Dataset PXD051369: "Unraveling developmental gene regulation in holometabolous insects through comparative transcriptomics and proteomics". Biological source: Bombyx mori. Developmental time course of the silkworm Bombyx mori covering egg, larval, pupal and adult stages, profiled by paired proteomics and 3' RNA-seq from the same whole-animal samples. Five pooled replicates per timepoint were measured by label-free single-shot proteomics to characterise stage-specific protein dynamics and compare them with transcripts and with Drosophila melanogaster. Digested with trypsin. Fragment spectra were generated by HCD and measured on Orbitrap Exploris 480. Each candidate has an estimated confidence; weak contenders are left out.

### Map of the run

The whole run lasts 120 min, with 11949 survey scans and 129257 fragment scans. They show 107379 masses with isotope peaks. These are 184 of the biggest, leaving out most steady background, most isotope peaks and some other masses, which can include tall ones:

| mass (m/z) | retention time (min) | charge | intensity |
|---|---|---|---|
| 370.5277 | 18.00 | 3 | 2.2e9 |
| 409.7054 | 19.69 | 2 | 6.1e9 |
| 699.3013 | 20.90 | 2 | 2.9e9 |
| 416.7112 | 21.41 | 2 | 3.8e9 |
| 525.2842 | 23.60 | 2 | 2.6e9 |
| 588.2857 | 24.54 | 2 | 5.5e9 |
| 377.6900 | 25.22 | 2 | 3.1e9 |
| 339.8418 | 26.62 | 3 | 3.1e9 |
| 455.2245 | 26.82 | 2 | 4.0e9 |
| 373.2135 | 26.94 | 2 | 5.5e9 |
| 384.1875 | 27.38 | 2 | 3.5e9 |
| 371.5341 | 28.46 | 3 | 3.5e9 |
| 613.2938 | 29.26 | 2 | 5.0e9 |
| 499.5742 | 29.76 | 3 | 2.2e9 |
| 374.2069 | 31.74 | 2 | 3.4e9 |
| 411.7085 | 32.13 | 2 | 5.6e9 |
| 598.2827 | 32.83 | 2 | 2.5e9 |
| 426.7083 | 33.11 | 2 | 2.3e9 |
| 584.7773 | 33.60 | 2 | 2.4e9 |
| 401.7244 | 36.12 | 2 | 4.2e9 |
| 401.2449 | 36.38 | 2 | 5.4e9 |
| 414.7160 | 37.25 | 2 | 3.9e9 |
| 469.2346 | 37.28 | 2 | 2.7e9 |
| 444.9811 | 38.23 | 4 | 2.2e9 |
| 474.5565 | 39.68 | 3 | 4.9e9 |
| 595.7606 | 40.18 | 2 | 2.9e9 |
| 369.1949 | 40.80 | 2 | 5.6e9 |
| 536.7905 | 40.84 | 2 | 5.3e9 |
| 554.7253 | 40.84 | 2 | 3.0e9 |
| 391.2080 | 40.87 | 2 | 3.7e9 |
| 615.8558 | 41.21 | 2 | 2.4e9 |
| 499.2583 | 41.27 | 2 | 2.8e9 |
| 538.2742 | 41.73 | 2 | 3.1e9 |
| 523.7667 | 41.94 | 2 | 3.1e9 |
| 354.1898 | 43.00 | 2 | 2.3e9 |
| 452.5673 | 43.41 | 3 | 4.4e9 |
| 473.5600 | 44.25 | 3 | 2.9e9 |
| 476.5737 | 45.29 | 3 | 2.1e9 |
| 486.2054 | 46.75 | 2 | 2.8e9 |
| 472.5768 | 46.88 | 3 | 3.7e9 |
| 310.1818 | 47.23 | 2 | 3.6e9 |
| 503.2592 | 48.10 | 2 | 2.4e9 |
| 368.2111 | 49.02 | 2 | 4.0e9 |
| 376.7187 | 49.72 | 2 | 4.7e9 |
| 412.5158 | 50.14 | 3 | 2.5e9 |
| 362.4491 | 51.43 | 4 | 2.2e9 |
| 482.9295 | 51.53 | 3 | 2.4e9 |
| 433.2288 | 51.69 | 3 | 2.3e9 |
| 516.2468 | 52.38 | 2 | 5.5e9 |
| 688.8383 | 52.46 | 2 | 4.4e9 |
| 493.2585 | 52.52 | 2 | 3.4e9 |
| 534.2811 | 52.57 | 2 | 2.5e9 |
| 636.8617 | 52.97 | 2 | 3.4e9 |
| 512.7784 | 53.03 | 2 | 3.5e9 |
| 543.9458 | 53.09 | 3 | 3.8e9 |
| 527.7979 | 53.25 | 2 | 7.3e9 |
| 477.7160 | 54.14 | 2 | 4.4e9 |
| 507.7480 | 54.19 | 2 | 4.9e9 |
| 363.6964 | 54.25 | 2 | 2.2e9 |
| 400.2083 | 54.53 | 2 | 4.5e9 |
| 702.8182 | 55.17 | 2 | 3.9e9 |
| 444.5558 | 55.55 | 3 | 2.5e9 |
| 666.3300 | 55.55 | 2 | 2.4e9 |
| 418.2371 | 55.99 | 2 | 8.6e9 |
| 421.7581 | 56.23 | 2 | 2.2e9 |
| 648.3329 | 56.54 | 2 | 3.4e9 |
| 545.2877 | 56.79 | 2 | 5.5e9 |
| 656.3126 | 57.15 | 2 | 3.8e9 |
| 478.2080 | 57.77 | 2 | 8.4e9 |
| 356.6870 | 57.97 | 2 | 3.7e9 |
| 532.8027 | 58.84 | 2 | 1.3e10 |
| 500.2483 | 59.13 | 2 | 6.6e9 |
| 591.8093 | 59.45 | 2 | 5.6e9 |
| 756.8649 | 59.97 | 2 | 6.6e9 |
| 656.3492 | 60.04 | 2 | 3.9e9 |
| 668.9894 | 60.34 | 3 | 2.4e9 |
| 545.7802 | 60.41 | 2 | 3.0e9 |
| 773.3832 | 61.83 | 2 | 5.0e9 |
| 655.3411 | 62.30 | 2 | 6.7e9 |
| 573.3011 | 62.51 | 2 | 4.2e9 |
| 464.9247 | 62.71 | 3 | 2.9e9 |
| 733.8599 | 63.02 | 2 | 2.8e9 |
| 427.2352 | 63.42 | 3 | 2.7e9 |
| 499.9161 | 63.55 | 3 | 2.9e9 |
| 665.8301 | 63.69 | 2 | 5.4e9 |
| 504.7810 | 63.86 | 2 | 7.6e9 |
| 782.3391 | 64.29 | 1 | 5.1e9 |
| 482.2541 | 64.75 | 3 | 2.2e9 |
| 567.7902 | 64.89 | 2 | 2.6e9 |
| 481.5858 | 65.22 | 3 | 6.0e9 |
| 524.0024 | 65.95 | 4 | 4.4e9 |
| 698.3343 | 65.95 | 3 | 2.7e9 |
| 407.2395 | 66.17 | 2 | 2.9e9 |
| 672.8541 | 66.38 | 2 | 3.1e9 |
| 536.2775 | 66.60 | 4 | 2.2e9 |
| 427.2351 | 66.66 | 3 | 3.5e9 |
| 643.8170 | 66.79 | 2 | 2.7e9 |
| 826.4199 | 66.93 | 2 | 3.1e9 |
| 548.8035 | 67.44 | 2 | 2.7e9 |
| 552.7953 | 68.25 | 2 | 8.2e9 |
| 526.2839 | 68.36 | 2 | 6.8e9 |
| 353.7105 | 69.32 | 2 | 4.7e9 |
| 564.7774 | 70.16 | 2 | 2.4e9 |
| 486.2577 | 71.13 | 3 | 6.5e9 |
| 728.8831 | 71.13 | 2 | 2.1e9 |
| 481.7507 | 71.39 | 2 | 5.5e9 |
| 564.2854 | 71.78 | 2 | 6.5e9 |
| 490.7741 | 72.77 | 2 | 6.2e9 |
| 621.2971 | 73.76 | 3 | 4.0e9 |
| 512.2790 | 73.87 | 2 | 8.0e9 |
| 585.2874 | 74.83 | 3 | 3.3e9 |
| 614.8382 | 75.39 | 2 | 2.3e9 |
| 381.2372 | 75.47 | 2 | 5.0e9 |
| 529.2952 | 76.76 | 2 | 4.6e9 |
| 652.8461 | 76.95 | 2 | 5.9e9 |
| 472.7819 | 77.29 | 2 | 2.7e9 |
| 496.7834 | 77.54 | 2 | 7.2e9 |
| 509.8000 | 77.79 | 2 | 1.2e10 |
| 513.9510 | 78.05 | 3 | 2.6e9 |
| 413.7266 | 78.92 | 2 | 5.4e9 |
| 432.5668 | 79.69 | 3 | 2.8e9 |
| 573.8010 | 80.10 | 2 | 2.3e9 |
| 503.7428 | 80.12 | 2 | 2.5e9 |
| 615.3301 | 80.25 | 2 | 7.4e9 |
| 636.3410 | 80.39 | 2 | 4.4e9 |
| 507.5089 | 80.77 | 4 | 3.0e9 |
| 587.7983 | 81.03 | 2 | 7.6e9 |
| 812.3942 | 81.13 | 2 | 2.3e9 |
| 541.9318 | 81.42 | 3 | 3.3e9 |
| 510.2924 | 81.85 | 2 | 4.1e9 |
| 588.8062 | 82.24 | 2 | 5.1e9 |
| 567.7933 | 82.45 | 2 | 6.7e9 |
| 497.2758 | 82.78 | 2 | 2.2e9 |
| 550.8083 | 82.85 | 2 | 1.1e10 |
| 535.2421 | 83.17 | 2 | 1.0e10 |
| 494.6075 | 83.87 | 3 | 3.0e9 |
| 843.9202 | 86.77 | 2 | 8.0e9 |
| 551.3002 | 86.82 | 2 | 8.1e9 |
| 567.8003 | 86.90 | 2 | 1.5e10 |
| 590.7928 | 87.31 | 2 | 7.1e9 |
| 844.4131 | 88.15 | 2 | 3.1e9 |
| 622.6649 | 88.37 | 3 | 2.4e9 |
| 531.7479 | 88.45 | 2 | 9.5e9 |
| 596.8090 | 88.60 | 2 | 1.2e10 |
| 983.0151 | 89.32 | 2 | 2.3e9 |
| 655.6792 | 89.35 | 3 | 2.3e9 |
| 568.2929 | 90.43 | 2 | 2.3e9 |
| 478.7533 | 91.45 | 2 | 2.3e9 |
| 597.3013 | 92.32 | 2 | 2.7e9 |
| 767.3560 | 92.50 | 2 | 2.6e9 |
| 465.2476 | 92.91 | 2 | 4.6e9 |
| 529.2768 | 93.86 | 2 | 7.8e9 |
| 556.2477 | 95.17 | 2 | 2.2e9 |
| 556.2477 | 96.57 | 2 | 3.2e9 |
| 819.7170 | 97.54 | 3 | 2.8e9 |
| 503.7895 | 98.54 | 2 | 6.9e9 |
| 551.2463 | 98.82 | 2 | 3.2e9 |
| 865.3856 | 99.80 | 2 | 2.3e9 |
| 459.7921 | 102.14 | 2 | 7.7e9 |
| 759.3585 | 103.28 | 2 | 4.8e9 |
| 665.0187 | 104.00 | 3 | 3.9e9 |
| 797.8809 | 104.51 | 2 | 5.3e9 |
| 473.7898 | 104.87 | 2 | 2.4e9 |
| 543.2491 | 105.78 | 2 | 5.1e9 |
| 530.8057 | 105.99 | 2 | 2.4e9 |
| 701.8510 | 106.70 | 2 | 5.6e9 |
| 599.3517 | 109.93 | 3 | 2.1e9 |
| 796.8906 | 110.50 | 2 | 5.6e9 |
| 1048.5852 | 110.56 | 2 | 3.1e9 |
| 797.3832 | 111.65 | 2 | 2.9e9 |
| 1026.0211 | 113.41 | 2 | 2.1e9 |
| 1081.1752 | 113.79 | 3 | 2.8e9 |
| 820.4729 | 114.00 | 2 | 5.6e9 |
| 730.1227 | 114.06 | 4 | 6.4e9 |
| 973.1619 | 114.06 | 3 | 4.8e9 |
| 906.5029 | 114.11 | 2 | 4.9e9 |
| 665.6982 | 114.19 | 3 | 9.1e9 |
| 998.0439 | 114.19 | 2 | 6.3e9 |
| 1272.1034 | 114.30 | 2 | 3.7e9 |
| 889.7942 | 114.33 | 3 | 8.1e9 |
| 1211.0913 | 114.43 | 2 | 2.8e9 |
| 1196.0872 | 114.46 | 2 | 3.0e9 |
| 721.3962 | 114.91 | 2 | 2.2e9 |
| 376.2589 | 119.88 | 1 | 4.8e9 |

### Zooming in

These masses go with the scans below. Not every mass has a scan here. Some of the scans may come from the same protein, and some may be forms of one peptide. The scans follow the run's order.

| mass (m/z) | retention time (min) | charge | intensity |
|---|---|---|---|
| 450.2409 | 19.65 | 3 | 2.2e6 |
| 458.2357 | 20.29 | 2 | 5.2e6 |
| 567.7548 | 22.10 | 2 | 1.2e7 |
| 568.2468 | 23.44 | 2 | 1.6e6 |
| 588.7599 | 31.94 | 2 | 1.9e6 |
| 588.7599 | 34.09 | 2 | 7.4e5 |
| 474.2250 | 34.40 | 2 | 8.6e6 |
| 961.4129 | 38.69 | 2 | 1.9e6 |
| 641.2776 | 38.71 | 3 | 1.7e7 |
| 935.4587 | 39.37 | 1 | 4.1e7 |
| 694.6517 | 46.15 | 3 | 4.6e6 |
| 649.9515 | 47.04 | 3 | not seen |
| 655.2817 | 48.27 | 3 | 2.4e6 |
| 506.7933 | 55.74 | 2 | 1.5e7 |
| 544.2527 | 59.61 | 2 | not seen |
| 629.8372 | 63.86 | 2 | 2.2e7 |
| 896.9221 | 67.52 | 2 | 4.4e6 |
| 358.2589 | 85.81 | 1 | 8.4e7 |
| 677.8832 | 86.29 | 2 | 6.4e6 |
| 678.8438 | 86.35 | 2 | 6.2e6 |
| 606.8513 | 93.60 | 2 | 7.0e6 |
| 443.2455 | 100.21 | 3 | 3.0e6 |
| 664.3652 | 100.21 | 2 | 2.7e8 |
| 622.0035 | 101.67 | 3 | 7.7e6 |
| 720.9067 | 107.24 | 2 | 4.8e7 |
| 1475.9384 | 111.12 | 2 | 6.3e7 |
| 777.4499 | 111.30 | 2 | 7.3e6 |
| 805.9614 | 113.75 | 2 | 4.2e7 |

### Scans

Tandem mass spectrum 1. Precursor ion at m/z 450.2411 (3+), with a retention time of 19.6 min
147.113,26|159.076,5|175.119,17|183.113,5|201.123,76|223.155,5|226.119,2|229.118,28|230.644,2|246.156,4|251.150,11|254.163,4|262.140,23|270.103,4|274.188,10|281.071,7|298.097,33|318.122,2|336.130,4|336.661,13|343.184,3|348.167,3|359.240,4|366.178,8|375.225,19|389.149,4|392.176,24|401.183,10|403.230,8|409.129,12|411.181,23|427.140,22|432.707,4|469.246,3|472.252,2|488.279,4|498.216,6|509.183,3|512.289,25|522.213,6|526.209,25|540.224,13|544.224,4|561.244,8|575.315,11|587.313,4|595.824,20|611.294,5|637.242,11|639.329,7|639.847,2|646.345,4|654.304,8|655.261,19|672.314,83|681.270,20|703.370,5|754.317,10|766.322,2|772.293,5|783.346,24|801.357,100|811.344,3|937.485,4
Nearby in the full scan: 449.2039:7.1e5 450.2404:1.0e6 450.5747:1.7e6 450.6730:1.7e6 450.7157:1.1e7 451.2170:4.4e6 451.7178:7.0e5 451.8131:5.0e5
Ion assignments:
- 159.076: b2
- 175.119: y1
- 246.156: y2
- 343.184: y6-H2O^2+
- 359.240: y3
- 469.246: y8^2+
- 488.279: y4
- 575.315: y5
- 587.313: y10-NH3^2+
- 595.824: y10^2+
- 646.345: b6
- 703.370: y6
- 937.485: y8
Ranking:
#1 ASPRPHQSEIAR [90%]
Apparently also in the isolation window: VEC(+57.02)HLDK (2+, m/z 450.72): y1 147.113, b2 229.118, y2 262.140, y3 375.225, b3 389.149, b4 526.209, y5 672.314, b6 754.317, y6 801.357

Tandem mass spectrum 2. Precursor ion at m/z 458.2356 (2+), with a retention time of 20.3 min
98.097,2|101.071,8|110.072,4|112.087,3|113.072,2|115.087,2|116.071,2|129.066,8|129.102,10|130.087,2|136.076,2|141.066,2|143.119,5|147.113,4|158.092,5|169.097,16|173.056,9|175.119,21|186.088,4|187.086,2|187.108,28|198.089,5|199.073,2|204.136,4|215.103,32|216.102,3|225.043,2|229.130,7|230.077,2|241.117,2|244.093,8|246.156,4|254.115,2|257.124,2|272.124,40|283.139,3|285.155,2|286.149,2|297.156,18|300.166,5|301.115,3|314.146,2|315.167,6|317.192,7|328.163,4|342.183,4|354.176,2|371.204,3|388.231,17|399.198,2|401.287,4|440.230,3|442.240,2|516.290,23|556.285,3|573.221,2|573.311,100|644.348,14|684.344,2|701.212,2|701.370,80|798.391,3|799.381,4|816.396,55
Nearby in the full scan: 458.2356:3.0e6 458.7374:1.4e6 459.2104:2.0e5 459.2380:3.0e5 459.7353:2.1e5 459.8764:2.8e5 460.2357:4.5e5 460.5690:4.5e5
Ion assignments:
- 101.071: internal GA-CO
- 112.087: Imm-R-NH3
- 129.066: internal GA
- 158.092: y1-NH3
- 173.056: internal DG
- 175.119: y1
- 186.088: internal GAG
- 187.108: a2
- 215.103: b2
- 229.130: y2-NH3
- 244.093: internal DGA
- 246.156: y2
- 254.115: b3-H2O
- 257.124: internal AGGA
- 272.124: b3
- 285.155: internal AAAA
- 300.166: y3-NH3
- 301.115: internal DGAG
- 317.192: y3
- 371.204: y4-NH3
- 388.231: y4
- 442.240: y5-NH3
- 516.290: y6
- 556.285: y7-NH3
- 573.311: y7
- 644.348: y8
- 684.344: y9-NH3
- 701.370: y9
- 798.391: y10-H2O
- 816.396: y10
Ranking:
#1 VDGAGGAAAAR [99%]

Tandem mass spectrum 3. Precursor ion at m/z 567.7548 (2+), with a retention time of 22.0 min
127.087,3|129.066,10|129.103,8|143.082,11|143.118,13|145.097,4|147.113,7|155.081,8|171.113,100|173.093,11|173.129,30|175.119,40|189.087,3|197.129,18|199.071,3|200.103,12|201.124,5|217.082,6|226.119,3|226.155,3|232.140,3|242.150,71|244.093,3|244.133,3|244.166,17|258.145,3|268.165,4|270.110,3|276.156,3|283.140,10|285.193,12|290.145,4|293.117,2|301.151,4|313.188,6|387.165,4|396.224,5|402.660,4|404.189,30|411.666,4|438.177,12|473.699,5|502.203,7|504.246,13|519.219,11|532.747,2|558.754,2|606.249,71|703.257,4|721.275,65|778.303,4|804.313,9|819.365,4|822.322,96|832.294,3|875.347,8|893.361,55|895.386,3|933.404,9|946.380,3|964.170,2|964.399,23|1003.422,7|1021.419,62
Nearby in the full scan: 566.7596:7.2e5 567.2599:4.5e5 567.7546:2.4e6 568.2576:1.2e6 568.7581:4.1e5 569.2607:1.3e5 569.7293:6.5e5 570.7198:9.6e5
Ion assignments:
- 129.066: internal GA
- 143.082: internal AA
- 143.118: a2
- 145.097: internal AT-CO
- 155.081: internal AT-H2O
- 171.113: b2
- 173.093: internal AT
- 175.119: y1
- 189.087: internal TD-CO
- 199.071: internal TD-H2O
- 200.103: internal GAA
- 217.082: internal TD
- 242.150: b3
- 285.193: a4
- 290.145: y2
- 301.151: internal GAAT
- 313.188: b4
- 387.165: y3-NH3
- 396.224: b5-H2O
- 402.660: y7-H2O^2+
- 404.189: y3
- 411.666: y7^2+
- 438.177: y8-H2O^2+
- 473.699: y9-H2O^2+
- 502.203: y10-H2O^2+
- 519.219: y4
- 558.754: prec-H2O^2+
- 606.249: y5
- 721.275: y6
- 804.313: y7-H2O
- 822.322: y7
- 875.347: y8-H2O
- 893.361: y8
- 946.380: y9-H2O
- 964.399: y9
- 1021.419: y10
Ranking:
#1 LGAATDSDNDR [99%]

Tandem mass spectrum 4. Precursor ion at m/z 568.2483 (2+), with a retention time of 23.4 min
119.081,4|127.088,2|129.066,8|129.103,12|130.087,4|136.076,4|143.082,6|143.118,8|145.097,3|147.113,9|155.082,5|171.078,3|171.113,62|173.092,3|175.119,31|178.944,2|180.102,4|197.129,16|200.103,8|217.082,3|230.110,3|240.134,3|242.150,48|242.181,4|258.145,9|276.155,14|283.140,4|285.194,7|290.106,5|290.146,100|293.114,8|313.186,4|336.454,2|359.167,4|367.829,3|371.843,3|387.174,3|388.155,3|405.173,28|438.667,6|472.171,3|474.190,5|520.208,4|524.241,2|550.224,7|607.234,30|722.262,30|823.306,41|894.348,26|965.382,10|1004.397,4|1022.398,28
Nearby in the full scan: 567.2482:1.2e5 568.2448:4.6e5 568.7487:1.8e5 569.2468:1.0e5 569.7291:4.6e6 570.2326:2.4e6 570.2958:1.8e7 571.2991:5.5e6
Relative to scan 3, this peptide measures about 0.99 Da heavier. Shared peaks include scan 3's b2, b3, b4, y1 and y2. Shifted by that mass: that scan's y3 to 405.173, y5 to 607.234, y6 to 722.262, y7 to 823.306, y8 to 894.348.
Ion assignments:
- 129.066: internal GA
- 143.082: internal AA
- 143.118: a2
- 145.097: internal AT-CO
- 155.082: internal AT-H2O
- 171.113: b2
- 173.092: internal AT
- 175.119: y1
- 200.103: internal GAA
- 217.082: internal TD
- 242.150: b3
- 285.194: a4
- 290.146: y2
- 313.186: b4
- 405.173: y3
- 438.667: y8-H2O^2+
- 474.190: y9-H2O^2+
- 607.234: y5
- 722.262: y6
- 823.306: y7
- 894.348: y8
- 965.382: y9
- 1004.397: y10-H2O
- 1022.398: y10
Ranking:
#1 LGAATDSDN(+0.98)DR [99%]

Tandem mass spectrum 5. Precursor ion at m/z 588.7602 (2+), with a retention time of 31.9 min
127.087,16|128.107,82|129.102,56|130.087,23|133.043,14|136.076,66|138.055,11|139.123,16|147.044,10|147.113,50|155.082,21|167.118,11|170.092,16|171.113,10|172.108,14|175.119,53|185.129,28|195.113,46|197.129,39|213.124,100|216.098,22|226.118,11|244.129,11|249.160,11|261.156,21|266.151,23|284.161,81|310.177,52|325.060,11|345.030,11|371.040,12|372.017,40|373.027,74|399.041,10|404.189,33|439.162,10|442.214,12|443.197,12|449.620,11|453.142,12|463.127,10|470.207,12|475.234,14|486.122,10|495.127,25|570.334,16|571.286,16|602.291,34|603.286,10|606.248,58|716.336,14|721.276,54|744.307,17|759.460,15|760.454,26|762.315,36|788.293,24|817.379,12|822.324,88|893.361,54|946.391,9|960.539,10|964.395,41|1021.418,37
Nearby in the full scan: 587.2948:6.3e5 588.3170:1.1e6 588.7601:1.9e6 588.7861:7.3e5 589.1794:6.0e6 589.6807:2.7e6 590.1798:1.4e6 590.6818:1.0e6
Against scan 3, the neutral mass is about 42.01 Da heavier. Shared peaks include scan 3's y1, y3, y5, y6, y7, y8, y9 and y10. Moved by the same mass: that scan's b2 to 213.124, b3 to 284.161.
Ion assignments:
- 128.107: a1
- 175.119: y1
- 185.129: a2
- 195.113: b2-H2O
- 213.124: b2
- 226.118: internal AAT-H2O
- 244.129: internal AAT
- 266.151: b3-H2O
- 284.161: b3
- 404.189: y3
- 606.248: y5
- 721.276: y6
- 822.324: y7
- 893.361: y8
- 946.391: y9-H2O
- 964.395: y9
- 1021.418: y10
Ranking:
#1 (+42.01)-LGAATDSDNDR [80%]

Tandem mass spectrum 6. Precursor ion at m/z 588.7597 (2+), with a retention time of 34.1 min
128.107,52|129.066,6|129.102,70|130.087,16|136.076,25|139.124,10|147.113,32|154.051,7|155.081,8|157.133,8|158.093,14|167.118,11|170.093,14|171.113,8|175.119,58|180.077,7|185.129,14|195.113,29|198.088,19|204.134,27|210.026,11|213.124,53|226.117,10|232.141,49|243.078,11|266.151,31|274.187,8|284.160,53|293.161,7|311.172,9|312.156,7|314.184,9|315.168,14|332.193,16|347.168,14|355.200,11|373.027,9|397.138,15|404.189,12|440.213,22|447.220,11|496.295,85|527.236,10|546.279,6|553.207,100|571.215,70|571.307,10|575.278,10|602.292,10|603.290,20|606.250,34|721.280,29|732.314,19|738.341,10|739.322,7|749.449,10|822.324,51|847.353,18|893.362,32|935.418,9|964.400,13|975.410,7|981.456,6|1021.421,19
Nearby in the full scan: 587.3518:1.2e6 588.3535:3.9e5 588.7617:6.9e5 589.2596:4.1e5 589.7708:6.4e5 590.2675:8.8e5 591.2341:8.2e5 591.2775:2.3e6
Against scan 3, the neutral mass is about 42.01 Da heavier. The peaks in common include that scan's y1, y3, y5, y6, y7, y8, y9 and y10. Shifted by that mass: that scan's b2 to 213.124, b3 to 284.160, b4 to 355.200.
Ion assignments:
- 128.107: a1
- 158.093: y1-NH3
- 175.119: y1
- 185.129: a2
- 195.113: b2-H2O
- 213.124: b2
- 266.151: b3-H2O
- 284.160: b3
- 355.200: b4
- 404.189: y3
- 606.250: y5
- 721.280: y6
- 822.324: y7
- 893.362: y8
- 964.400: y9
- 1021.421: y10
Ranking:
#1 (+42.01)-LGAATDSDNDR [80%]

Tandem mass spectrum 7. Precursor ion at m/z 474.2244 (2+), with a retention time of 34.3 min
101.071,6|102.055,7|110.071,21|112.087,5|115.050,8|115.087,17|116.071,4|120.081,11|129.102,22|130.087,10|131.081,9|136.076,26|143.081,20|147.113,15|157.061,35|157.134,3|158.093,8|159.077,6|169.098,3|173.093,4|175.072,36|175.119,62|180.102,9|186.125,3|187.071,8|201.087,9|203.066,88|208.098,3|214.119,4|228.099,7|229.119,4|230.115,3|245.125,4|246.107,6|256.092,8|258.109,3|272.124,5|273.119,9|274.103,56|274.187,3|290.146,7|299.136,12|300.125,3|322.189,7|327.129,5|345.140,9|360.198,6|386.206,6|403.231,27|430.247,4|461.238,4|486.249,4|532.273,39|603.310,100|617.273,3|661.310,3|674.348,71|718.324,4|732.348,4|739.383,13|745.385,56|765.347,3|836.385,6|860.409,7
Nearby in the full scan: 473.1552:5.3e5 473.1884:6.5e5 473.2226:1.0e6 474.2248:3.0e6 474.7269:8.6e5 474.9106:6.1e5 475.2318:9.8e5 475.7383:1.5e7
Ion assignments:
- 102.055: Imm-E
- 112.087: Imm-R-NH3
- 115.087: internal AA-CO
- 143.081: internal AA
- 158.093: y1-NH3
- 159.077: internal DA-CO
- 173.093: internal AE-CO
- 175.072: a2
- 175.119: y1
- 187.071: internal DA
- 201.087: internal AE
- 203.066: b2
- 214.119: internal AAA
- 229.119: internal LD
- 246.107: a3
- 256.092: b3-H2O
- 258.109: internal DAA
- 272.124: internal AAE
- 273.119: y2-NH3
- 274.103: b3
- 290.146: y2
- 327.129: b4-H2O
- 345.140: b4
- 386.206: y3-NH3
- 403.231: y3
- 532.273: y4
- 603.310: y5
- 674.348: y6
- 745.385: y7
- 860.409: y8
Ranking:
#1 SDAAAELDR [99%]

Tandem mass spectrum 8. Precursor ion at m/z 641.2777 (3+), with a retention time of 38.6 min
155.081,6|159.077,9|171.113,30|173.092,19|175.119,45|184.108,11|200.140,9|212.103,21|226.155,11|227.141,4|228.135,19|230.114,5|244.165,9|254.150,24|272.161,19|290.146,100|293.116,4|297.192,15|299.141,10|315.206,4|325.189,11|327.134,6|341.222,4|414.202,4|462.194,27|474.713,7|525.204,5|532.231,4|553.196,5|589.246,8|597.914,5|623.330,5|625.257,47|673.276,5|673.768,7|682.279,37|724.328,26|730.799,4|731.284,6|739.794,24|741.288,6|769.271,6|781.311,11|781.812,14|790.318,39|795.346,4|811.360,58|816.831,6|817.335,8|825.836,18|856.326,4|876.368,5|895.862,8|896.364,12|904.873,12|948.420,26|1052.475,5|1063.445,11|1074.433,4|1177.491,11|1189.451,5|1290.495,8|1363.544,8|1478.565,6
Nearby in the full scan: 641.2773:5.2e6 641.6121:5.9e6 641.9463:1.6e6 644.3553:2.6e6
Ion assignments:
- 155.081: internal TA-H2O
- 159.077: internal GT
- 171.113: b2
- 173.092: internal TA
- 175.119: y1
- 212.103: internal GTA-H2O
- 230.114: internal GTA
- 244.165: a3
- 254.150: b3-H2O
- 272.161: b3
- 290.146: y2
- 325.189: b4-H2O
- 462.194: y4
- 474.713: y8^2+
- 532.231: y9^2+
- 589.246: y10^2+
- 625.257: y5
- 673.276: y12-H2O^2+
- 673.768: y12-NH3^2+
- 682.279: y12^2+
- 724.328: y6
- 731.284: y13-NH3^2+
- 739.794: y13^2+
- 781.311: y14-H2O^2+
- 781.812: y14-NH3^2+
- 790.318: y14^2+
- 811.360: y7
- 825.836: y15^2+
- 876.368: y16^2+
- 895.862: y17-H2O^2+
- 896.364: y17-NH3^2+
- 904.873: y17^2+
- 948.420: y8
- 1063.445: y9
- 1177.491: y10
- 1363.544: y12
Ranking:
#1 LGTATDGENDHSVYGDDR [99%]

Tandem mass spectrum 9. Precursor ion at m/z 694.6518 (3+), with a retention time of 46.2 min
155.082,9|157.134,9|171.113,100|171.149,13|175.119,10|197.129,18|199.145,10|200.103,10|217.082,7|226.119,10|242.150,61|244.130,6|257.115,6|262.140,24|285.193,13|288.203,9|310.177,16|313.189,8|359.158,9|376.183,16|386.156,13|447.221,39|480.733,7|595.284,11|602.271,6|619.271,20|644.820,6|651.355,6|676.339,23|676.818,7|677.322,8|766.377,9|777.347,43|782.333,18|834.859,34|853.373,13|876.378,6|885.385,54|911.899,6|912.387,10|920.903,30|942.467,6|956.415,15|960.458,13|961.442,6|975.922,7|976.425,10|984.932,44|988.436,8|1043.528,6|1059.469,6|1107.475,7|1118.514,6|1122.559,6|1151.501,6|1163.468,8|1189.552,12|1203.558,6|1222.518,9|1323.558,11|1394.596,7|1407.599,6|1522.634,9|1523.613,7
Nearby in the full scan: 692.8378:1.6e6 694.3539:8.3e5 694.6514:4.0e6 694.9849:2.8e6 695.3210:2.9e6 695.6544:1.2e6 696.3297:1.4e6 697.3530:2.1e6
Relative to scan 3, this peptide measures about 947.44 Da heavier. Shared peaks include scan 3's b2, b3 and b4. Moved by the same mass, divided by the ion's charge: scan 3's y1 to 1122.559 (y10 here), y7^2+ to 885.385 (y16^2+ here).
Ion assignments:
- 171.113: b2
- 200.103: internal GAA
- 217.082: internal TD
- 242.150: b3
- 244.130: y2-H2O
- 262.140: y2
- 285.193: a4
- 313.189: b4
- 359.158: y3-NH3
- 376.183: y3
- 447.221: y4
- 619.271: y6
- 777.347: y14^2+
- 782.333: y7
- 834.859: y15^2+
- 853.373: y8
- 876.378: y16-H2O^2+
- 885.385: y16^2+
- 911.899: y17-H2O^2+
- 912.387: y17-NH3^2+
- 920.903: y17^2+
- 956.415: y18^2+
- 975.922: y19-H2O^2+
- 976.425: y19-NH3^2+
- 984.932: y19^2+
- 1122.559: y10
Ranking:
#1 LGAATDSDNDRIAYGDANDK [99%]

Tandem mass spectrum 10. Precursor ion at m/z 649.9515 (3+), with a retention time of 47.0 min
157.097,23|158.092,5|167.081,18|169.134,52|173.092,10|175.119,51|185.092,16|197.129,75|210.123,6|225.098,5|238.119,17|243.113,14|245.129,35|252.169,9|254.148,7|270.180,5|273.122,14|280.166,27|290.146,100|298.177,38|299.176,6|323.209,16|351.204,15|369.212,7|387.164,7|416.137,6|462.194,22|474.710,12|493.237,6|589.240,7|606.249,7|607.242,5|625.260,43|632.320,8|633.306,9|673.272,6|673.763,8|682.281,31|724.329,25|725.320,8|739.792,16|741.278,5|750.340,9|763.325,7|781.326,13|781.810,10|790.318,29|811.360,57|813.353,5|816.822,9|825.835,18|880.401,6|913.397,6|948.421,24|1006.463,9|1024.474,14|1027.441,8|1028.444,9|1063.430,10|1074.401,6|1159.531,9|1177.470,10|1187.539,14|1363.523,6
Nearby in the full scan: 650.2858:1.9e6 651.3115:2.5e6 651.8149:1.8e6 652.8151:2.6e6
Compared with scan 8, this peptide measures about 26.02 Da heavier. Recurring here: that scan's y8, y8^2+, y9, y10^2+, y12^2+, y13^2+, y14^2+ and y15^2+. Shifted by that mass: scan 8's b2 to 197.129, b3 to 298.177.
Ion assignments:
- 158.092: y1-NH3
- 169.134: a2
- 173.092: internal TA
- 175.119: y1
- 197.129: b2
- 225.098: internal HS
- 270.180: a3
- 273.122: y2-NH3
- 280.166: b3-H2O
- 290.146: y2
- 298.177: b3
- 351.204: b4-H2O
- 369.212: b4
- 387.164: y3-H2O
- 462.194: y4
- 474.710: y8^2+
- 589.240: y10^2+
- 607.242: y5-H2O
- 625.260: y5
- 673.272: y12-H2O^2+
- 673.763: y12-NH3^2+
- 682.281: y12^2+
- 724.329: y6
- 739.792: y13^2+
- 763.325: b15-H2O^2+
- 781.810: y14-NH3^2+
- 790.318: y14^2+
- 811.360: y7
- 816.822: y15-H2O^2+
- 825.835: y15^2+
- 948.421: y8
- 1063.430: y9
Ranking:
#1 (+26.02)-LGTATDGENDHSVYGDDR [90%]

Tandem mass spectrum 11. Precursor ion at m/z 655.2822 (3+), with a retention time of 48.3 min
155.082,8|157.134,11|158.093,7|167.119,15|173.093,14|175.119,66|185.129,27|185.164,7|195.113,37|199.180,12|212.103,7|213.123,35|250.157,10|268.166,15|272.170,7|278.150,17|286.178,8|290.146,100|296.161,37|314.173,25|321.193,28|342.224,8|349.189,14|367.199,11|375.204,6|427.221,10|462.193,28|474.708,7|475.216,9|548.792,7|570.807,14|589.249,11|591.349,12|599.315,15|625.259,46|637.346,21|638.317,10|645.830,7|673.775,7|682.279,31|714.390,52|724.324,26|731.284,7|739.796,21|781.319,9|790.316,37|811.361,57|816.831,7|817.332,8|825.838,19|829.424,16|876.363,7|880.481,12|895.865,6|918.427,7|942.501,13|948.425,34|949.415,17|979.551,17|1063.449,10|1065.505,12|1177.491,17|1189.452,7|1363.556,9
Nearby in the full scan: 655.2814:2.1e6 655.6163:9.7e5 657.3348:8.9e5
Against scan 8, the neutral mass is about 42.01 Da heavier. Shared peaks include scan 8's y10, y10^2+, y12, y12^2+, y13^2+, y14^2+, y15^2+ and y16^2+. Moved by the same mass: scan 8's b2 to 213.123, b3 to 314.173.
Ion assignments:
- 155.082: internal TA-H2O
- 158.093: y1-NH3
- 173.093: internal TA
- 175.119: y1
- 185.129: a2
- 195.113: b2-H2O
- 213.123: b2
- 286.178: a3
- 290.146: y2
- 296.161: b3-H2O
- 314.173: b3
- 367.199: b4-H2O
- 462.193: y4
- 474.708: y8^2+
- 589.249: y10^2+
- 625.259: y5
- 673.775: y12-NH3^2+
- 682.279: y12^2+
- 724.324: y6
- 731.284: y13-NH3^2+
- 739.796: y13^2+
- 781.319: y14-H2O^2+
- 790.316: y14^2+
- 811.361: y7
- 816.831: y15-H2O^2+
- 817.332: y15-NH3^2+
- 825.838: y15^2+
- 876.363: y16^2+
- 895.865: y17-H2O^2+
- 948.425: y8
- 1063.449: y9
- 1177.491: y10
- 1363.556: y12
Ranking:
#1 (+42.01)-LGTATDGENDHSVYGDDR [90%]

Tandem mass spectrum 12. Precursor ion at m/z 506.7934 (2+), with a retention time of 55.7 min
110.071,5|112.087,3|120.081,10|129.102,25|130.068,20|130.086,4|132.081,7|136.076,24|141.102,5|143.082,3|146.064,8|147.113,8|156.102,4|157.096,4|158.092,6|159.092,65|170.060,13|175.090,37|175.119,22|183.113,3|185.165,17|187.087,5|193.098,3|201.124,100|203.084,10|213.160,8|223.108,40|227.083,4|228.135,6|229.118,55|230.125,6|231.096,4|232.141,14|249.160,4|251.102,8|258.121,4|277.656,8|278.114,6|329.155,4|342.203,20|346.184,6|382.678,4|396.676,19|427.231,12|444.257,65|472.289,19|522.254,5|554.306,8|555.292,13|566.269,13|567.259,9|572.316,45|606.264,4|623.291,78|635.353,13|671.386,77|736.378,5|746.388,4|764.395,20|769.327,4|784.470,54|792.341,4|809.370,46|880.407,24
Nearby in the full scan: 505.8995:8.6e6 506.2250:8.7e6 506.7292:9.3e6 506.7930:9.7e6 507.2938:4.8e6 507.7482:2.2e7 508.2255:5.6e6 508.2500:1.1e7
Ion assignments:
- 112.087: Imm-R-NH3
- 158.092: y1-NH3
- 175.119: y1
- 185.165: internal IV-CO
- 201.124: a2
- 213.160: internal IV
- 228.135: internal VQ
- 229.118: b2
- 277.656: y5-H2O^2+
- 342.203: b3
- 427.231: y4-NH3
- 444.257: y4
- 554.306: y5-H2O
- 555.292: y5-NH3
- 572.316: y5
- 671.386: y6
- 784.470: y7
Ranking:
#1 DIIVQPATR [99%]

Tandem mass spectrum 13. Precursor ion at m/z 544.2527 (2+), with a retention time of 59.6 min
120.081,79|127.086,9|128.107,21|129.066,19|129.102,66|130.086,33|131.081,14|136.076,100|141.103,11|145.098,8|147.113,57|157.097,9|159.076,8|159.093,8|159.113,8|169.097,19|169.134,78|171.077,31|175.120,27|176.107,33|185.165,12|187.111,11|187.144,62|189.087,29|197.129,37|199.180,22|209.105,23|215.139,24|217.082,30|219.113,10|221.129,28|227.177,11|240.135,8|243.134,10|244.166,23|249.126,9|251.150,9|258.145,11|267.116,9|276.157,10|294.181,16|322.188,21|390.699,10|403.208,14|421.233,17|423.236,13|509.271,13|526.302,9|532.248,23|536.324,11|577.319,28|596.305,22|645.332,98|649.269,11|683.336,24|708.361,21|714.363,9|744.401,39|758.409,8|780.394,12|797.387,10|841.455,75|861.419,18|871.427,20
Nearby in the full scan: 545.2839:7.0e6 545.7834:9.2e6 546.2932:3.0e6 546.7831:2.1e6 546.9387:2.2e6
Ion assignments:
- 129.102: y1-H2O
- 130.086: y1-NH3
- 136.076: Imm-Y
- 147.113: y1
- 189.087: a2
- 217.082: b2
- 258.145: y2-H2O
- 276.157: y2
- 577.319: y5
- 708.361: y6
- 871.427: y7
Ranking:
#1 TDYMSTLEK [99%]
Apparently also in the isolation window: TLAHLQEGPSSGSAFK (3+, m/z 543.94): b2 215.139, y2 294.181, b4 423.236, y5 509.271, b5 536.324, y6 596.305, y7 683.336, y8 780.394

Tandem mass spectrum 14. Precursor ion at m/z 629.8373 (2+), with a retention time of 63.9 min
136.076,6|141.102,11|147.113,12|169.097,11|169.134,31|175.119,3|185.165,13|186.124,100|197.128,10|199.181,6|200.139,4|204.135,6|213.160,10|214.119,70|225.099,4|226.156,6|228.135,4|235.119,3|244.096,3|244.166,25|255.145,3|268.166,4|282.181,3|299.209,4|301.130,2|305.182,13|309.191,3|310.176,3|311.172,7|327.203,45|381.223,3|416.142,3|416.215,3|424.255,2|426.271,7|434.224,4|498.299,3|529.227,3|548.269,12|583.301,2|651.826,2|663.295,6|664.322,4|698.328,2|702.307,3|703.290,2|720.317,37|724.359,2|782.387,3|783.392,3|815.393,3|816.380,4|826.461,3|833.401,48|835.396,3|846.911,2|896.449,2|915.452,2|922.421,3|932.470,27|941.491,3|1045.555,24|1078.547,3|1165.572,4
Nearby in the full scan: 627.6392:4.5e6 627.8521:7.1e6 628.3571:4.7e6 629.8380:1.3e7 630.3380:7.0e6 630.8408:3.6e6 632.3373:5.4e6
Ion assignments:
- 147.113: y1
- 185.165: internal VL-CO
- 186.124: a2
- 204.135: y2
- 213.160: internal VL
- 214.119: b2
- 244.096: internal NE
- 299.209: a3
- 305.182: y3
- 309.191: b3-H2O
- 310.176: b3-NH3
- 327.203: b3
- 416.142: internal GDNE
- 416.215: y4-H2O
- 426.271: b4
- 434.224: y4
- 548.269: y5
- 663.295: y6
- 702.307: y7-H2O
- 703.290: y7-NH3
- 720.317: y7
- 815.393: y8-H2O
- 816.380: y8-NH3
- 833.401: y8
- 915.452: y9-NH3
- 932.470: y9
- 1045.555: y10
Ranking:
#1 NVLVLGDNETGK [99%]

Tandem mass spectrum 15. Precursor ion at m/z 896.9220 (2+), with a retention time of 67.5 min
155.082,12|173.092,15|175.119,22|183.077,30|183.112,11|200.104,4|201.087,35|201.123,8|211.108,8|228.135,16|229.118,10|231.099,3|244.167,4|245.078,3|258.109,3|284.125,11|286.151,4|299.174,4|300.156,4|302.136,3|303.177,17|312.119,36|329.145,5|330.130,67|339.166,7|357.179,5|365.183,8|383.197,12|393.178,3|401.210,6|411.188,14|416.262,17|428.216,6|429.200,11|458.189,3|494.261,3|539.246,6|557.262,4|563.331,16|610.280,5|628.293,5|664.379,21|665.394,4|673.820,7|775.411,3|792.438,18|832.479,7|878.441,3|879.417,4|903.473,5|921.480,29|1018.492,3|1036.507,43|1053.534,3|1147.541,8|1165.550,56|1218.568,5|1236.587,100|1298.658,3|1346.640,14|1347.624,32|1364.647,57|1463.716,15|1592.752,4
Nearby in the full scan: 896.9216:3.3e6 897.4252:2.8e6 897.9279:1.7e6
Ion assignments:
- 173.092: a2
- 175.119: y1
- 183.077: b2-H2O
- 200.104: internal QA
- 201.087: b2
- 201.123: internal EV-CO
- 211.108: internal EV-H2O
- 228.135: internal VQ
- 229.118: internal EV
- 245.078: internal ED
- 258.109: internal EQ
- 286.151: y2-NH3
- 299.174: internal VQA
- 300.156: internal AEV
- 302.136: a3
- 303.177: y2
- 312.119: b3-H2O
- 329.145: internal QAE
- 330.130: b3
- 339.166: internal EVQ-H2O
- 357.179: internal EVQ
- 411.188: b4-H2O
- 416.262: y3
- 428.216: internal AEVQ
- 429.200: b4
- 539.246: b5-H2O
- 557.262: b5
- 563.331: y4
- 610.280: b6-H2O
- 628.293: b6
- 664.379: y5
- 673.820: y11-H2O^2+
- 775.411: y6-NH3
- 792.438: y6
- 903.473: y7-H2O
- 921.480: y7
- 1018.492: y8-H2O
- 1036.507: y8
- 1147.541: y9-H2O
- 1165.550: y9
- 1218.568: y10-H2O
- 1236.587: y10
- 1346.640: y11-H2O
- 1347.624: y11-NH3
- 1364.647: y11
- 1463.716: y12
- 1592.752: y13
Ranking:
#1 EAEVQAEDEQTFLQR [99%]

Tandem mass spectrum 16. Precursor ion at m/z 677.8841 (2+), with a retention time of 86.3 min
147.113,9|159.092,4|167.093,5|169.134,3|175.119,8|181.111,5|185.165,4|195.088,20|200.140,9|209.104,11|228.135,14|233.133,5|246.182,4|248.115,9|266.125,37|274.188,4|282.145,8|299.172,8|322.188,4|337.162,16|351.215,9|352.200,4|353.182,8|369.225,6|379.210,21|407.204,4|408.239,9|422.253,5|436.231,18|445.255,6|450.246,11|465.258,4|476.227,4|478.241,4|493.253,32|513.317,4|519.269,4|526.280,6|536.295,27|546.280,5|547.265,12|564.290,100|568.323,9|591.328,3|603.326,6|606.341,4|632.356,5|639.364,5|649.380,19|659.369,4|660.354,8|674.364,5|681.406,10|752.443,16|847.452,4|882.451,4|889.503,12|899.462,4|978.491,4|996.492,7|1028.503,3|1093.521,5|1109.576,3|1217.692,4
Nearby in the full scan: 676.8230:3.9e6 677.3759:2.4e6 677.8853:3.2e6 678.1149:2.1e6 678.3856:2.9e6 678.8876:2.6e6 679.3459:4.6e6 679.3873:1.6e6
Ion assignments:
- 175.119: y1
- 282.145: b3
- 351.215: y3-H2O
- 352.200: y3-NH3
- 353.182: b4
- 369.225: y3
- 422.253: y4-H2O
- 445.255: y9^2+
- 568.323: y6
- 603.326: b6
- 674.364: b7
- 681.406: y7
- 752.443: y8
- 889.503: y9
Ranking:
#1 (-17.03)-QVAALHALGAAPPR [99%]

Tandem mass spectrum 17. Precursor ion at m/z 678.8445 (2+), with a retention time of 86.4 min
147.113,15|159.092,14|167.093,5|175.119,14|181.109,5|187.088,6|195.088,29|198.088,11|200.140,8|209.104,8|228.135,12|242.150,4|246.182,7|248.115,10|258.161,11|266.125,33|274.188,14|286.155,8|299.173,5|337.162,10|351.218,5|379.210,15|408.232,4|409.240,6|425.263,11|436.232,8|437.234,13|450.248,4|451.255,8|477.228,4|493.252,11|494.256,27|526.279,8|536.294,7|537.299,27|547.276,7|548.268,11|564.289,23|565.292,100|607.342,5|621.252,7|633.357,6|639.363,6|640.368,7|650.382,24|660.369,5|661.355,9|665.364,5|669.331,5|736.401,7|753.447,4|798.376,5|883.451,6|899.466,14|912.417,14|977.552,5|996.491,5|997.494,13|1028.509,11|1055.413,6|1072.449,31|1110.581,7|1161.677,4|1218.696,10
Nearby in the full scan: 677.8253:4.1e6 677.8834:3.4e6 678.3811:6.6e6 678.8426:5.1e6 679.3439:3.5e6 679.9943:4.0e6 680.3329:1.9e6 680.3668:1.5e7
Ion assignments:
- 175.119: y1
- 198.088: b3-H2O
- 274.188: y2
- 665.364: y5
- 736.401: y6
- 899.466: y7
- 1028.509: y8
Ranking:
#1 GSALEYAYIDVR [90%]

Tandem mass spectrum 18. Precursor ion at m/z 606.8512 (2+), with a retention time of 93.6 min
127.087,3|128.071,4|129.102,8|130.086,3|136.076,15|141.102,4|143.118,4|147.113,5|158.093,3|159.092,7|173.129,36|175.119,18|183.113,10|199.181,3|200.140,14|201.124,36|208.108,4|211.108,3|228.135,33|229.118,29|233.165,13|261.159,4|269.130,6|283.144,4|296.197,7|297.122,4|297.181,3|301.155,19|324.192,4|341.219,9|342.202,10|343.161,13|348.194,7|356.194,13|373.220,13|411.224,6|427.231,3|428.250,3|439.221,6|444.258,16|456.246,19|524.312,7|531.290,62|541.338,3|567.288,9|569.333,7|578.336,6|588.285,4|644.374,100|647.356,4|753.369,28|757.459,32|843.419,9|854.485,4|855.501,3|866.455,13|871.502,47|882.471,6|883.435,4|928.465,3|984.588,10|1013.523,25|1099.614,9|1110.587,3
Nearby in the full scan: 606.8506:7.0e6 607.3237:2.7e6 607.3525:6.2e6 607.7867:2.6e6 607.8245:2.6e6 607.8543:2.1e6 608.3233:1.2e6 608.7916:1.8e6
Ion assignments:
- 158.093: y1-NH3
- 175.119: y1
- 200.140: internal IN-CO
- 201.124: a2
- 211.108: b2-H2O
- 228.135: internal IN
- 229.118: b2
- 324.192: b3-H2O
- 341.219: internal INI
- 342.202: b3
- 343.161: internal DIN
- 356.194: y3-NH3
- 373.220: y3
- 427.231: y4-NH3
- 428.250: a4
- 439.221: b4-NH3
- 444.258: y4
- 456.246: b4
- 531.290: y5
- 541.338: a5
- 569.333: b5
- 644.374: y6
- 757.459: y7
- 871.502: y8
- 984.588: y9
- 1099.614: y10
Ranking:
#1 LDINILSAPTR [99%]

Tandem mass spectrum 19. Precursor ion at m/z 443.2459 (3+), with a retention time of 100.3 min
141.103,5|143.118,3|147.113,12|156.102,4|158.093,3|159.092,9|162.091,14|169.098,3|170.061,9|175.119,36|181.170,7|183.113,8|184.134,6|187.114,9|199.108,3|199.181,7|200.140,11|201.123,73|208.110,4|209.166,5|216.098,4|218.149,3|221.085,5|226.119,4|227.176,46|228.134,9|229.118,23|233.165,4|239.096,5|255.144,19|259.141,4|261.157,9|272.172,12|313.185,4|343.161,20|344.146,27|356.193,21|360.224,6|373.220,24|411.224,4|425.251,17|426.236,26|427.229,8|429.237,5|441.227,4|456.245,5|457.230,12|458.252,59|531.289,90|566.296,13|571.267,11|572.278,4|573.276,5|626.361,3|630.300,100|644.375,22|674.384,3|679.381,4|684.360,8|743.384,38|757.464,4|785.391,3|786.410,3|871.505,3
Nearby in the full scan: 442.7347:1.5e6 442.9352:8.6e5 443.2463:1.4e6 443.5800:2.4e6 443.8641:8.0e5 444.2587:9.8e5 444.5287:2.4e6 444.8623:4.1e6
Compared with scan 18, this peptide measures about 115.03 Da heavier. The peaks in common include scan 18's y1, y3, y5, y6, y7 and y8. Shifted by that mass: scan 18's b2 to 344.146 (b3 here), b3 to 457.230 (b4 here), b4 to 571.267 (b5 here), b5 to 684.360 (b6 here).
Ion assignments:
- 141.103: internal AP-CO
- 158.093: y1-NH3
- 169.098: internal AP
- 175.119: y1
- 187.114: y3^2+
- 199.108: internal PT
- 199.181: internal IL-CO
- 200.140: internal IN-CO
- 201.123: a2
- 227.176: internal IL
- 228.134: internal IN
- 229.118: b2
- 259.141: y2-NH3
- 343.161: internal DIN
- 344.146: b3
- 356.193: y3-NH3
- 373.220: y3
- 427.229: y4-NH3
- 429.237: a4
- 456.245: internal LDIN
- 457.230: b4
- 531.289: y5
- 571.267: b5
- 626.361: y6-H2O
- 644.375: y6
- 684.360: b6
- 757.464: y7
- 871.505: y8
Ranking:
#1 DLDINILSAPTR [99%]

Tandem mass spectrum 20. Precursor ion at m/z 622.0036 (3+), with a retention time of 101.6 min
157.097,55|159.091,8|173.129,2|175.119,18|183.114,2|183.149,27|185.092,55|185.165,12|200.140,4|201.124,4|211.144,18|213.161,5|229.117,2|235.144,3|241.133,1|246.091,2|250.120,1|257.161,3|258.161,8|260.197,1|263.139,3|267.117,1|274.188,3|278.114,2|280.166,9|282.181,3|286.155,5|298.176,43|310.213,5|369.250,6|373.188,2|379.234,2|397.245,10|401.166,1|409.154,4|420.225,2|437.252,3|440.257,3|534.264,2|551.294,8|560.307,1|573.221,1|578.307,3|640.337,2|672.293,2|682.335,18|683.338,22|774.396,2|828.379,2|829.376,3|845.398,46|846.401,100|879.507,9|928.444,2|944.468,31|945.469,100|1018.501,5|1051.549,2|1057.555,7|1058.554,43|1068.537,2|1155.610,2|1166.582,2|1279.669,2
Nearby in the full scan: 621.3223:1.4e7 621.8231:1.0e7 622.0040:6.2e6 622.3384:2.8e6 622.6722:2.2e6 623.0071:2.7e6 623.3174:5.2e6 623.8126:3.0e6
Ion assignments:
- 159.091: Imm-W
- 173.129: a2
- 183.114: b2-H2O
- 201.124: b2
- 260.197: y2
- 282.181: b3-H2O
- 440.257: y8^2+
- 640.337: y12^2+
- 774.396: y14-NH3^2+
- 879.507: y8
- 1051.549: y10
- 1166.582: y11
- 1279.669: y12
Ranking:
#1 LSVWVLDGDPGHTNLLK [90%]

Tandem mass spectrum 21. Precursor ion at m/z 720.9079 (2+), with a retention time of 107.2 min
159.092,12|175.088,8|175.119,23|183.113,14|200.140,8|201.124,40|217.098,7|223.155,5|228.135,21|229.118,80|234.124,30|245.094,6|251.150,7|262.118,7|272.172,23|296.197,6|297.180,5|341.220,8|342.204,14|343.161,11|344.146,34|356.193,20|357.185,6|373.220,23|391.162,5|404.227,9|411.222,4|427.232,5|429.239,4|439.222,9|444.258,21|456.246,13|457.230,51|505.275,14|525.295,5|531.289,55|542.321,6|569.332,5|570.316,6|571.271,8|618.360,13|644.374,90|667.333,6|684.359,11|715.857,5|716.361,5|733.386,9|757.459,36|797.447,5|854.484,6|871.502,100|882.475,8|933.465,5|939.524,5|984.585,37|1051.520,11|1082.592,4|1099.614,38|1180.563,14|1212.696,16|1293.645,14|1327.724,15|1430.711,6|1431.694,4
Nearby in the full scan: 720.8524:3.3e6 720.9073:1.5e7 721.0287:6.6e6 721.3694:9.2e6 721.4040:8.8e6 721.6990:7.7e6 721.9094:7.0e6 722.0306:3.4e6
Relative to scan 19, the neutral mass is about 113.09 Da heavier. Recurring here: that scan's y1, y3, y5, y6, y7 and y8. Shifted by that mass: that scan's b2 to 342.204 (b3 here), b3 to 457.230 (b4 here), b4 to 570.316 (b5 here), b5 to 684.359 (b6 here), b6 to 797.447 (b7 here).
Ion assignments:
- 175.119: y1
- 200.140: internal IN-CO
- 201.124: a2
- 228.135: internal IN
- 229.118: b2
- 341.220: internal INI
- 342.204: b3
- 343.161: internal DIN
- 344.146: internal DLD
- 356.193: y3-NH3
- 373.220: y3
- 427.232: y4-NH3
- 439.222: b4-H2O
- 444.258: y4
- 456.246: internal LDIN
- 457.230: b4
- 531.289: y5
- 542.321: a5
- 570.316: b5
- 644.374: y6
- 667.333: b6-NH3
- 684.359: b6
- 757.459: y7
- 797.447: b7
- 871.502: y8
- 984.585: y9
- 1082.592: y10-NH3
- 1099.614: y10
- 1212.696: y11
- 1327.724: y12
Ranking:
#1 IDLDINILSAPTR [99%]

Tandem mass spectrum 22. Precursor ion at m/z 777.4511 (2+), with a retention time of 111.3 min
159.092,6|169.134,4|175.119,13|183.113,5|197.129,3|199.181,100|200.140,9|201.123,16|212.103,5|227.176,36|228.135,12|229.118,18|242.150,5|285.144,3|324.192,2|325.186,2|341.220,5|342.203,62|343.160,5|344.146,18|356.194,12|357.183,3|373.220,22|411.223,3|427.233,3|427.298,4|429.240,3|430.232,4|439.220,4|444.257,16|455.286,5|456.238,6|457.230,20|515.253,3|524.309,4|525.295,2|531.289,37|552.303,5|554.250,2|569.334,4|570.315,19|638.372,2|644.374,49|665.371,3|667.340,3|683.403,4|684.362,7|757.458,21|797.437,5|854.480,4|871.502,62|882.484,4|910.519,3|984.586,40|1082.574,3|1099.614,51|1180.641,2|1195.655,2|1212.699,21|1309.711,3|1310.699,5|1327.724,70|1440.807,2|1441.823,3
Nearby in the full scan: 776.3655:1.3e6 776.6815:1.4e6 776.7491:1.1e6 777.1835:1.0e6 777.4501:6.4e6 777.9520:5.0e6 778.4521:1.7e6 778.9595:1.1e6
Against scan 21, the neutral mass is about 113.09 Da heavier. Recurring here: scan 21's y5, y6, y7, y8, y9, y10, y11 and y12. Shifted by that mass: scan 21's b2 to 342.203 (b3 here), b3 to 455.286 (b4 here), b4 to 570.315 (b5 here), b5 to 683.403 (b6 here), b6 to 797.437 (b7 here).
Ion assignments:
- 175.119: y1
- 183.113: internal LS-H2O
- 199.181: a2
- 200.140: internal IN-CO
- 201.123: internal LS
- 227.176: b2
- 228.135: internal IN
- 229.118: internal ID
- 324.192: b3-H2O
- 341.220: internal INI
- 342.203: b3
- 343.160: internal DIN
- 344.146: internal DLD
- 356.194: y3-NH3
- 373.220: y3
- 427.233: y4-NH3
- 444.257: y4
- 455.286: b4
- 457.230: internal IDLD
- 531.289: y5
- 552.303: b5-H2O
- 570.315: b5
- 644.374: y6
- 683.403: b6
- 757.458: y7
- 797.437: b7
- 854.480: y8-NH3
- 871.502: y8
- 910.519: b8
- 984.586: y9
- 1099.614: y10
- 1212.699: y11
- 1309.711: y12-H2O
- 1310.699: y12-NH3
- 1327.724: y12
- 1440.807: y13
- 1441.823: y13 isotope
Ranking:
#1 LIDLDINILSAPTR [99%]

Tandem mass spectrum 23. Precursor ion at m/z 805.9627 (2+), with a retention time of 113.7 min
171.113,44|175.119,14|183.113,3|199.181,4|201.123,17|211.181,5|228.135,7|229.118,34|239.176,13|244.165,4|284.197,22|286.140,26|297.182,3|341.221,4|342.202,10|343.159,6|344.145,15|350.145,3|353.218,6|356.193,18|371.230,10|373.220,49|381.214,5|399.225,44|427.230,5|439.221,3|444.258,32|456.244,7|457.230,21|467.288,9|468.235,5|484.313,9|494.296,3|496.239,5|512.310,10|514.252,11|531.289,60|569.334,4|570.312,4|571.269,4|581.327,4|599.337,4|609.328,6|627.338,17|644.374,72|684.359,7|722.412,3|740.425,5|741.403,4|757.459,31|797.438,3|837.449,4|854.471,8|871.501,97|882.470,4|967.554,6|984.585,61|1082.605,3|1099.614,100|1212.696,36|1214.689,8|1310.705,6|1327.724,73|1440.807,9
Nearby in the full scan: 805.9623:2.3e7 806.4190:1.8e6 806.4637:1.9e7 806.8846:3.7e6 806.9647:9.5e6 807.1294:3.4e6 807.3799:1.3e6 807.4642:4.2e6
Compared with scan 22, this peptide measures about 57.02 Da heavier. The peaks in common include that scan's y6, y7, y8, y9, y10, y11, y12 and y13. Moved by the same mass: that scan's b2 to 284.197 (b3 here), b3 to 399.225 (b4 here), b4 to 512.310 (b5 here), b5 to 627.338 (b6 here), b6 to 740.425 (b7 here).
Ion assignments:
- 171.113: b2
- 175.119: y1
- 183.113: internal LS-H2O
- 201.123: internal LS
- 228.135: internal IN
- 229.118: internal ID
- 284.197: b3
- 341.221: internal INI
- 342.202: internal LID
- 344.145: internal DLD
- 356.193: y3-NH3
- 371.230: a4
- 373.220: y3
- 381.214: b4-H2O
- 399.225: b4
- 427.230: y4-NH3
- 444.258: y4
- 456.244: internal LDIN
- 457.230: internal IDLD
- 484.313: a5
- 494.296: b5-H2O
- 512.310: b5
- 531.289: y5
- 599.337: a6
- 609.328: b6-H2O
- 627.338: b6
- 644.374: y6
- 722.412: b7-H2O
- 740.425: b7
- 757.459: y7
- 854.471: b8
- 871.501: y8
- 967.554: b9
- 984.585: y9
- 1099.614: y10
- 1212.696: y11
- 1310.705: y12-NH3
- 1327.724: y12
- 1440.807: y13
Ranking:
#1 GLIDLDINILSAPTR [99%]

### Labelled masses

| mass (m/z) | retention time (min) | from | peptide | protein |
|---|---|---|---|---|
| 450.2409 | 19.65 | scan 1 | ASPRPHQSEIAR | Dynein light intermediate chain (A0A8R2MBB8) |
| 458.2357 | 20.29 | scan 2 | VDGAGGAAAAR | Dynein light intermediate chain (A0A8R2MBB8) |
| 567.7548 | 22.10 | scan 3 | LGAATDSDNDR | a variant or close relative of Hemolymph protein (Q05432) |
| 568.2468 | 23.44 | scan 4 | LGAATDSDN(+0.98)DR | a variant or close relative of Hemolymph protein (Q05432) |
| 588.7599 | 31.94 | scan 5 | (+42.01)-LGAATDSDNDR (uncertain) | a variant or close relative of Hemolymph protein (Q05432), if the peptide is right |
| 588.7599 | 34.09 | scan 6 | (+42.01)-LGAATDSDNDR (uncertain) | a variant or close relative of Hemolymph protein (Q05432), if the peptide is right |
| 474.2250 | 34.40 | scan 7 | SDAAAELDR | Dynein light intermediate chain (A0A8R2MBB8) |
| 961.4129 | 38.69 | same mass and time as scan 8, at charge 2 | LGTATDGENDHSVYGDDR | a variant or close relative of Hemolymph protein (Q05432) |
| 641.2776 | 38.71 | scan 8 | LGTATDGENDHSVYGDDR | a variant or close relative of Hemolymph protein (Q05432) |
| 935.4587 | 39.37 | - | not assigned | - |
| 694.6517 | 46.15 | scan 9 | LGAATDSDNDRIAYGDANDK | a variant or close relative of Hemolymph protein (Q05432) |
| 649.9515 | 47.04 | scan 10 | (+26.02)-LGTATDGENDHSVYGDDR | a variant or close relative of Hemolymph protein (Q05432) |
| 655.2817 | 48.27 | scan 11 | (+42.01)-LGTATDGENDHSVYGDDR | a variant or close relative of Hemolymph protein (Q05432) |
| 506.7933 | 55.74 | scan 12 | DIIVQPATR | Dynein light intermediate chain (A0A8R2MBB8) |
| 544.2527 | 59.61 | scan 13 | TDYMSTLEK | Dynein light intermediate chain (A0A8R2MBB8) |
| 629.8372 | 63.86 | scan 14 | NVLVLGDNETGK | Dynein light intermediate chain (A0A8R2MBB8) |
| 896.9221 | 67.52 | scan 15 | EAEVQAEDEQTFLQR | Dynein light intermediate chain (A0A8R2MBB8) |
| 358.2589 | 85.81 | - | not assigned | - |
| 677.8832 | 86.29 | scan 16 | (-17.03)-QVAALHALGAAPPR | Dynein light intermediate chain (A0A8R2MBB8) |
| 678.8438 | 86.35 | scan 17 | GSALEYAYIDVR | Dynein light intermediate chain (A0A8R2MBB8) |
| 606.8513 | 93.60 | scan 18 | LDINILSAPTR | Hemolymph protein (Q05432) |
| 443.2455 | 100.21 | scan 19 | DLDINILSAPTR | Hemolymph protein (Q05432) |
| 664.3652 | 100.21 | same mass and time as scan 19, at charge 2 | DLDINILSAPTR | Hemolymph protein (Q05432) |
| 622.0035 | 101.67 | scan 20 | LSVWVLDGDPGHTNLLK | Dynein light intermediate chain (A0A8R2MBB8) |
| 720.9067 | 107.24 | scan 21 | IDLDINILSAPTR | Hemolymph protein (Q05432) |
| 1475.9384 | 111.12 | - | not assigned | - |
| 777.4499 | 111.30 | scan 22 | LIDLDINILSAPTR | Hemolymph protein (Q05432) |
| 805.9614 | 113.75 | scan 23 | GLIDLDINILSAPTR | Hemolymph protein (Q05432) |

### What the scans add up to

- Scans 1, 2, 7, 12, 13, 14, 15, 16, 17 and 20: 10 peptides of Dynein light intermediate chain (A0A8R2MBB8). These scans cover residues 45-56, 72-83, 93-109, 229-237, 333-341, 348-376, 383-394 and 429-448 of its 464 residues.
- Scans 3, 4, 8, 9, 10, 11, 18, 19, 21, 22 and 23: 8 peptides of Hemolymph protein (Q05432) or of its close relatives. Scans 5 and 6 may belong here too.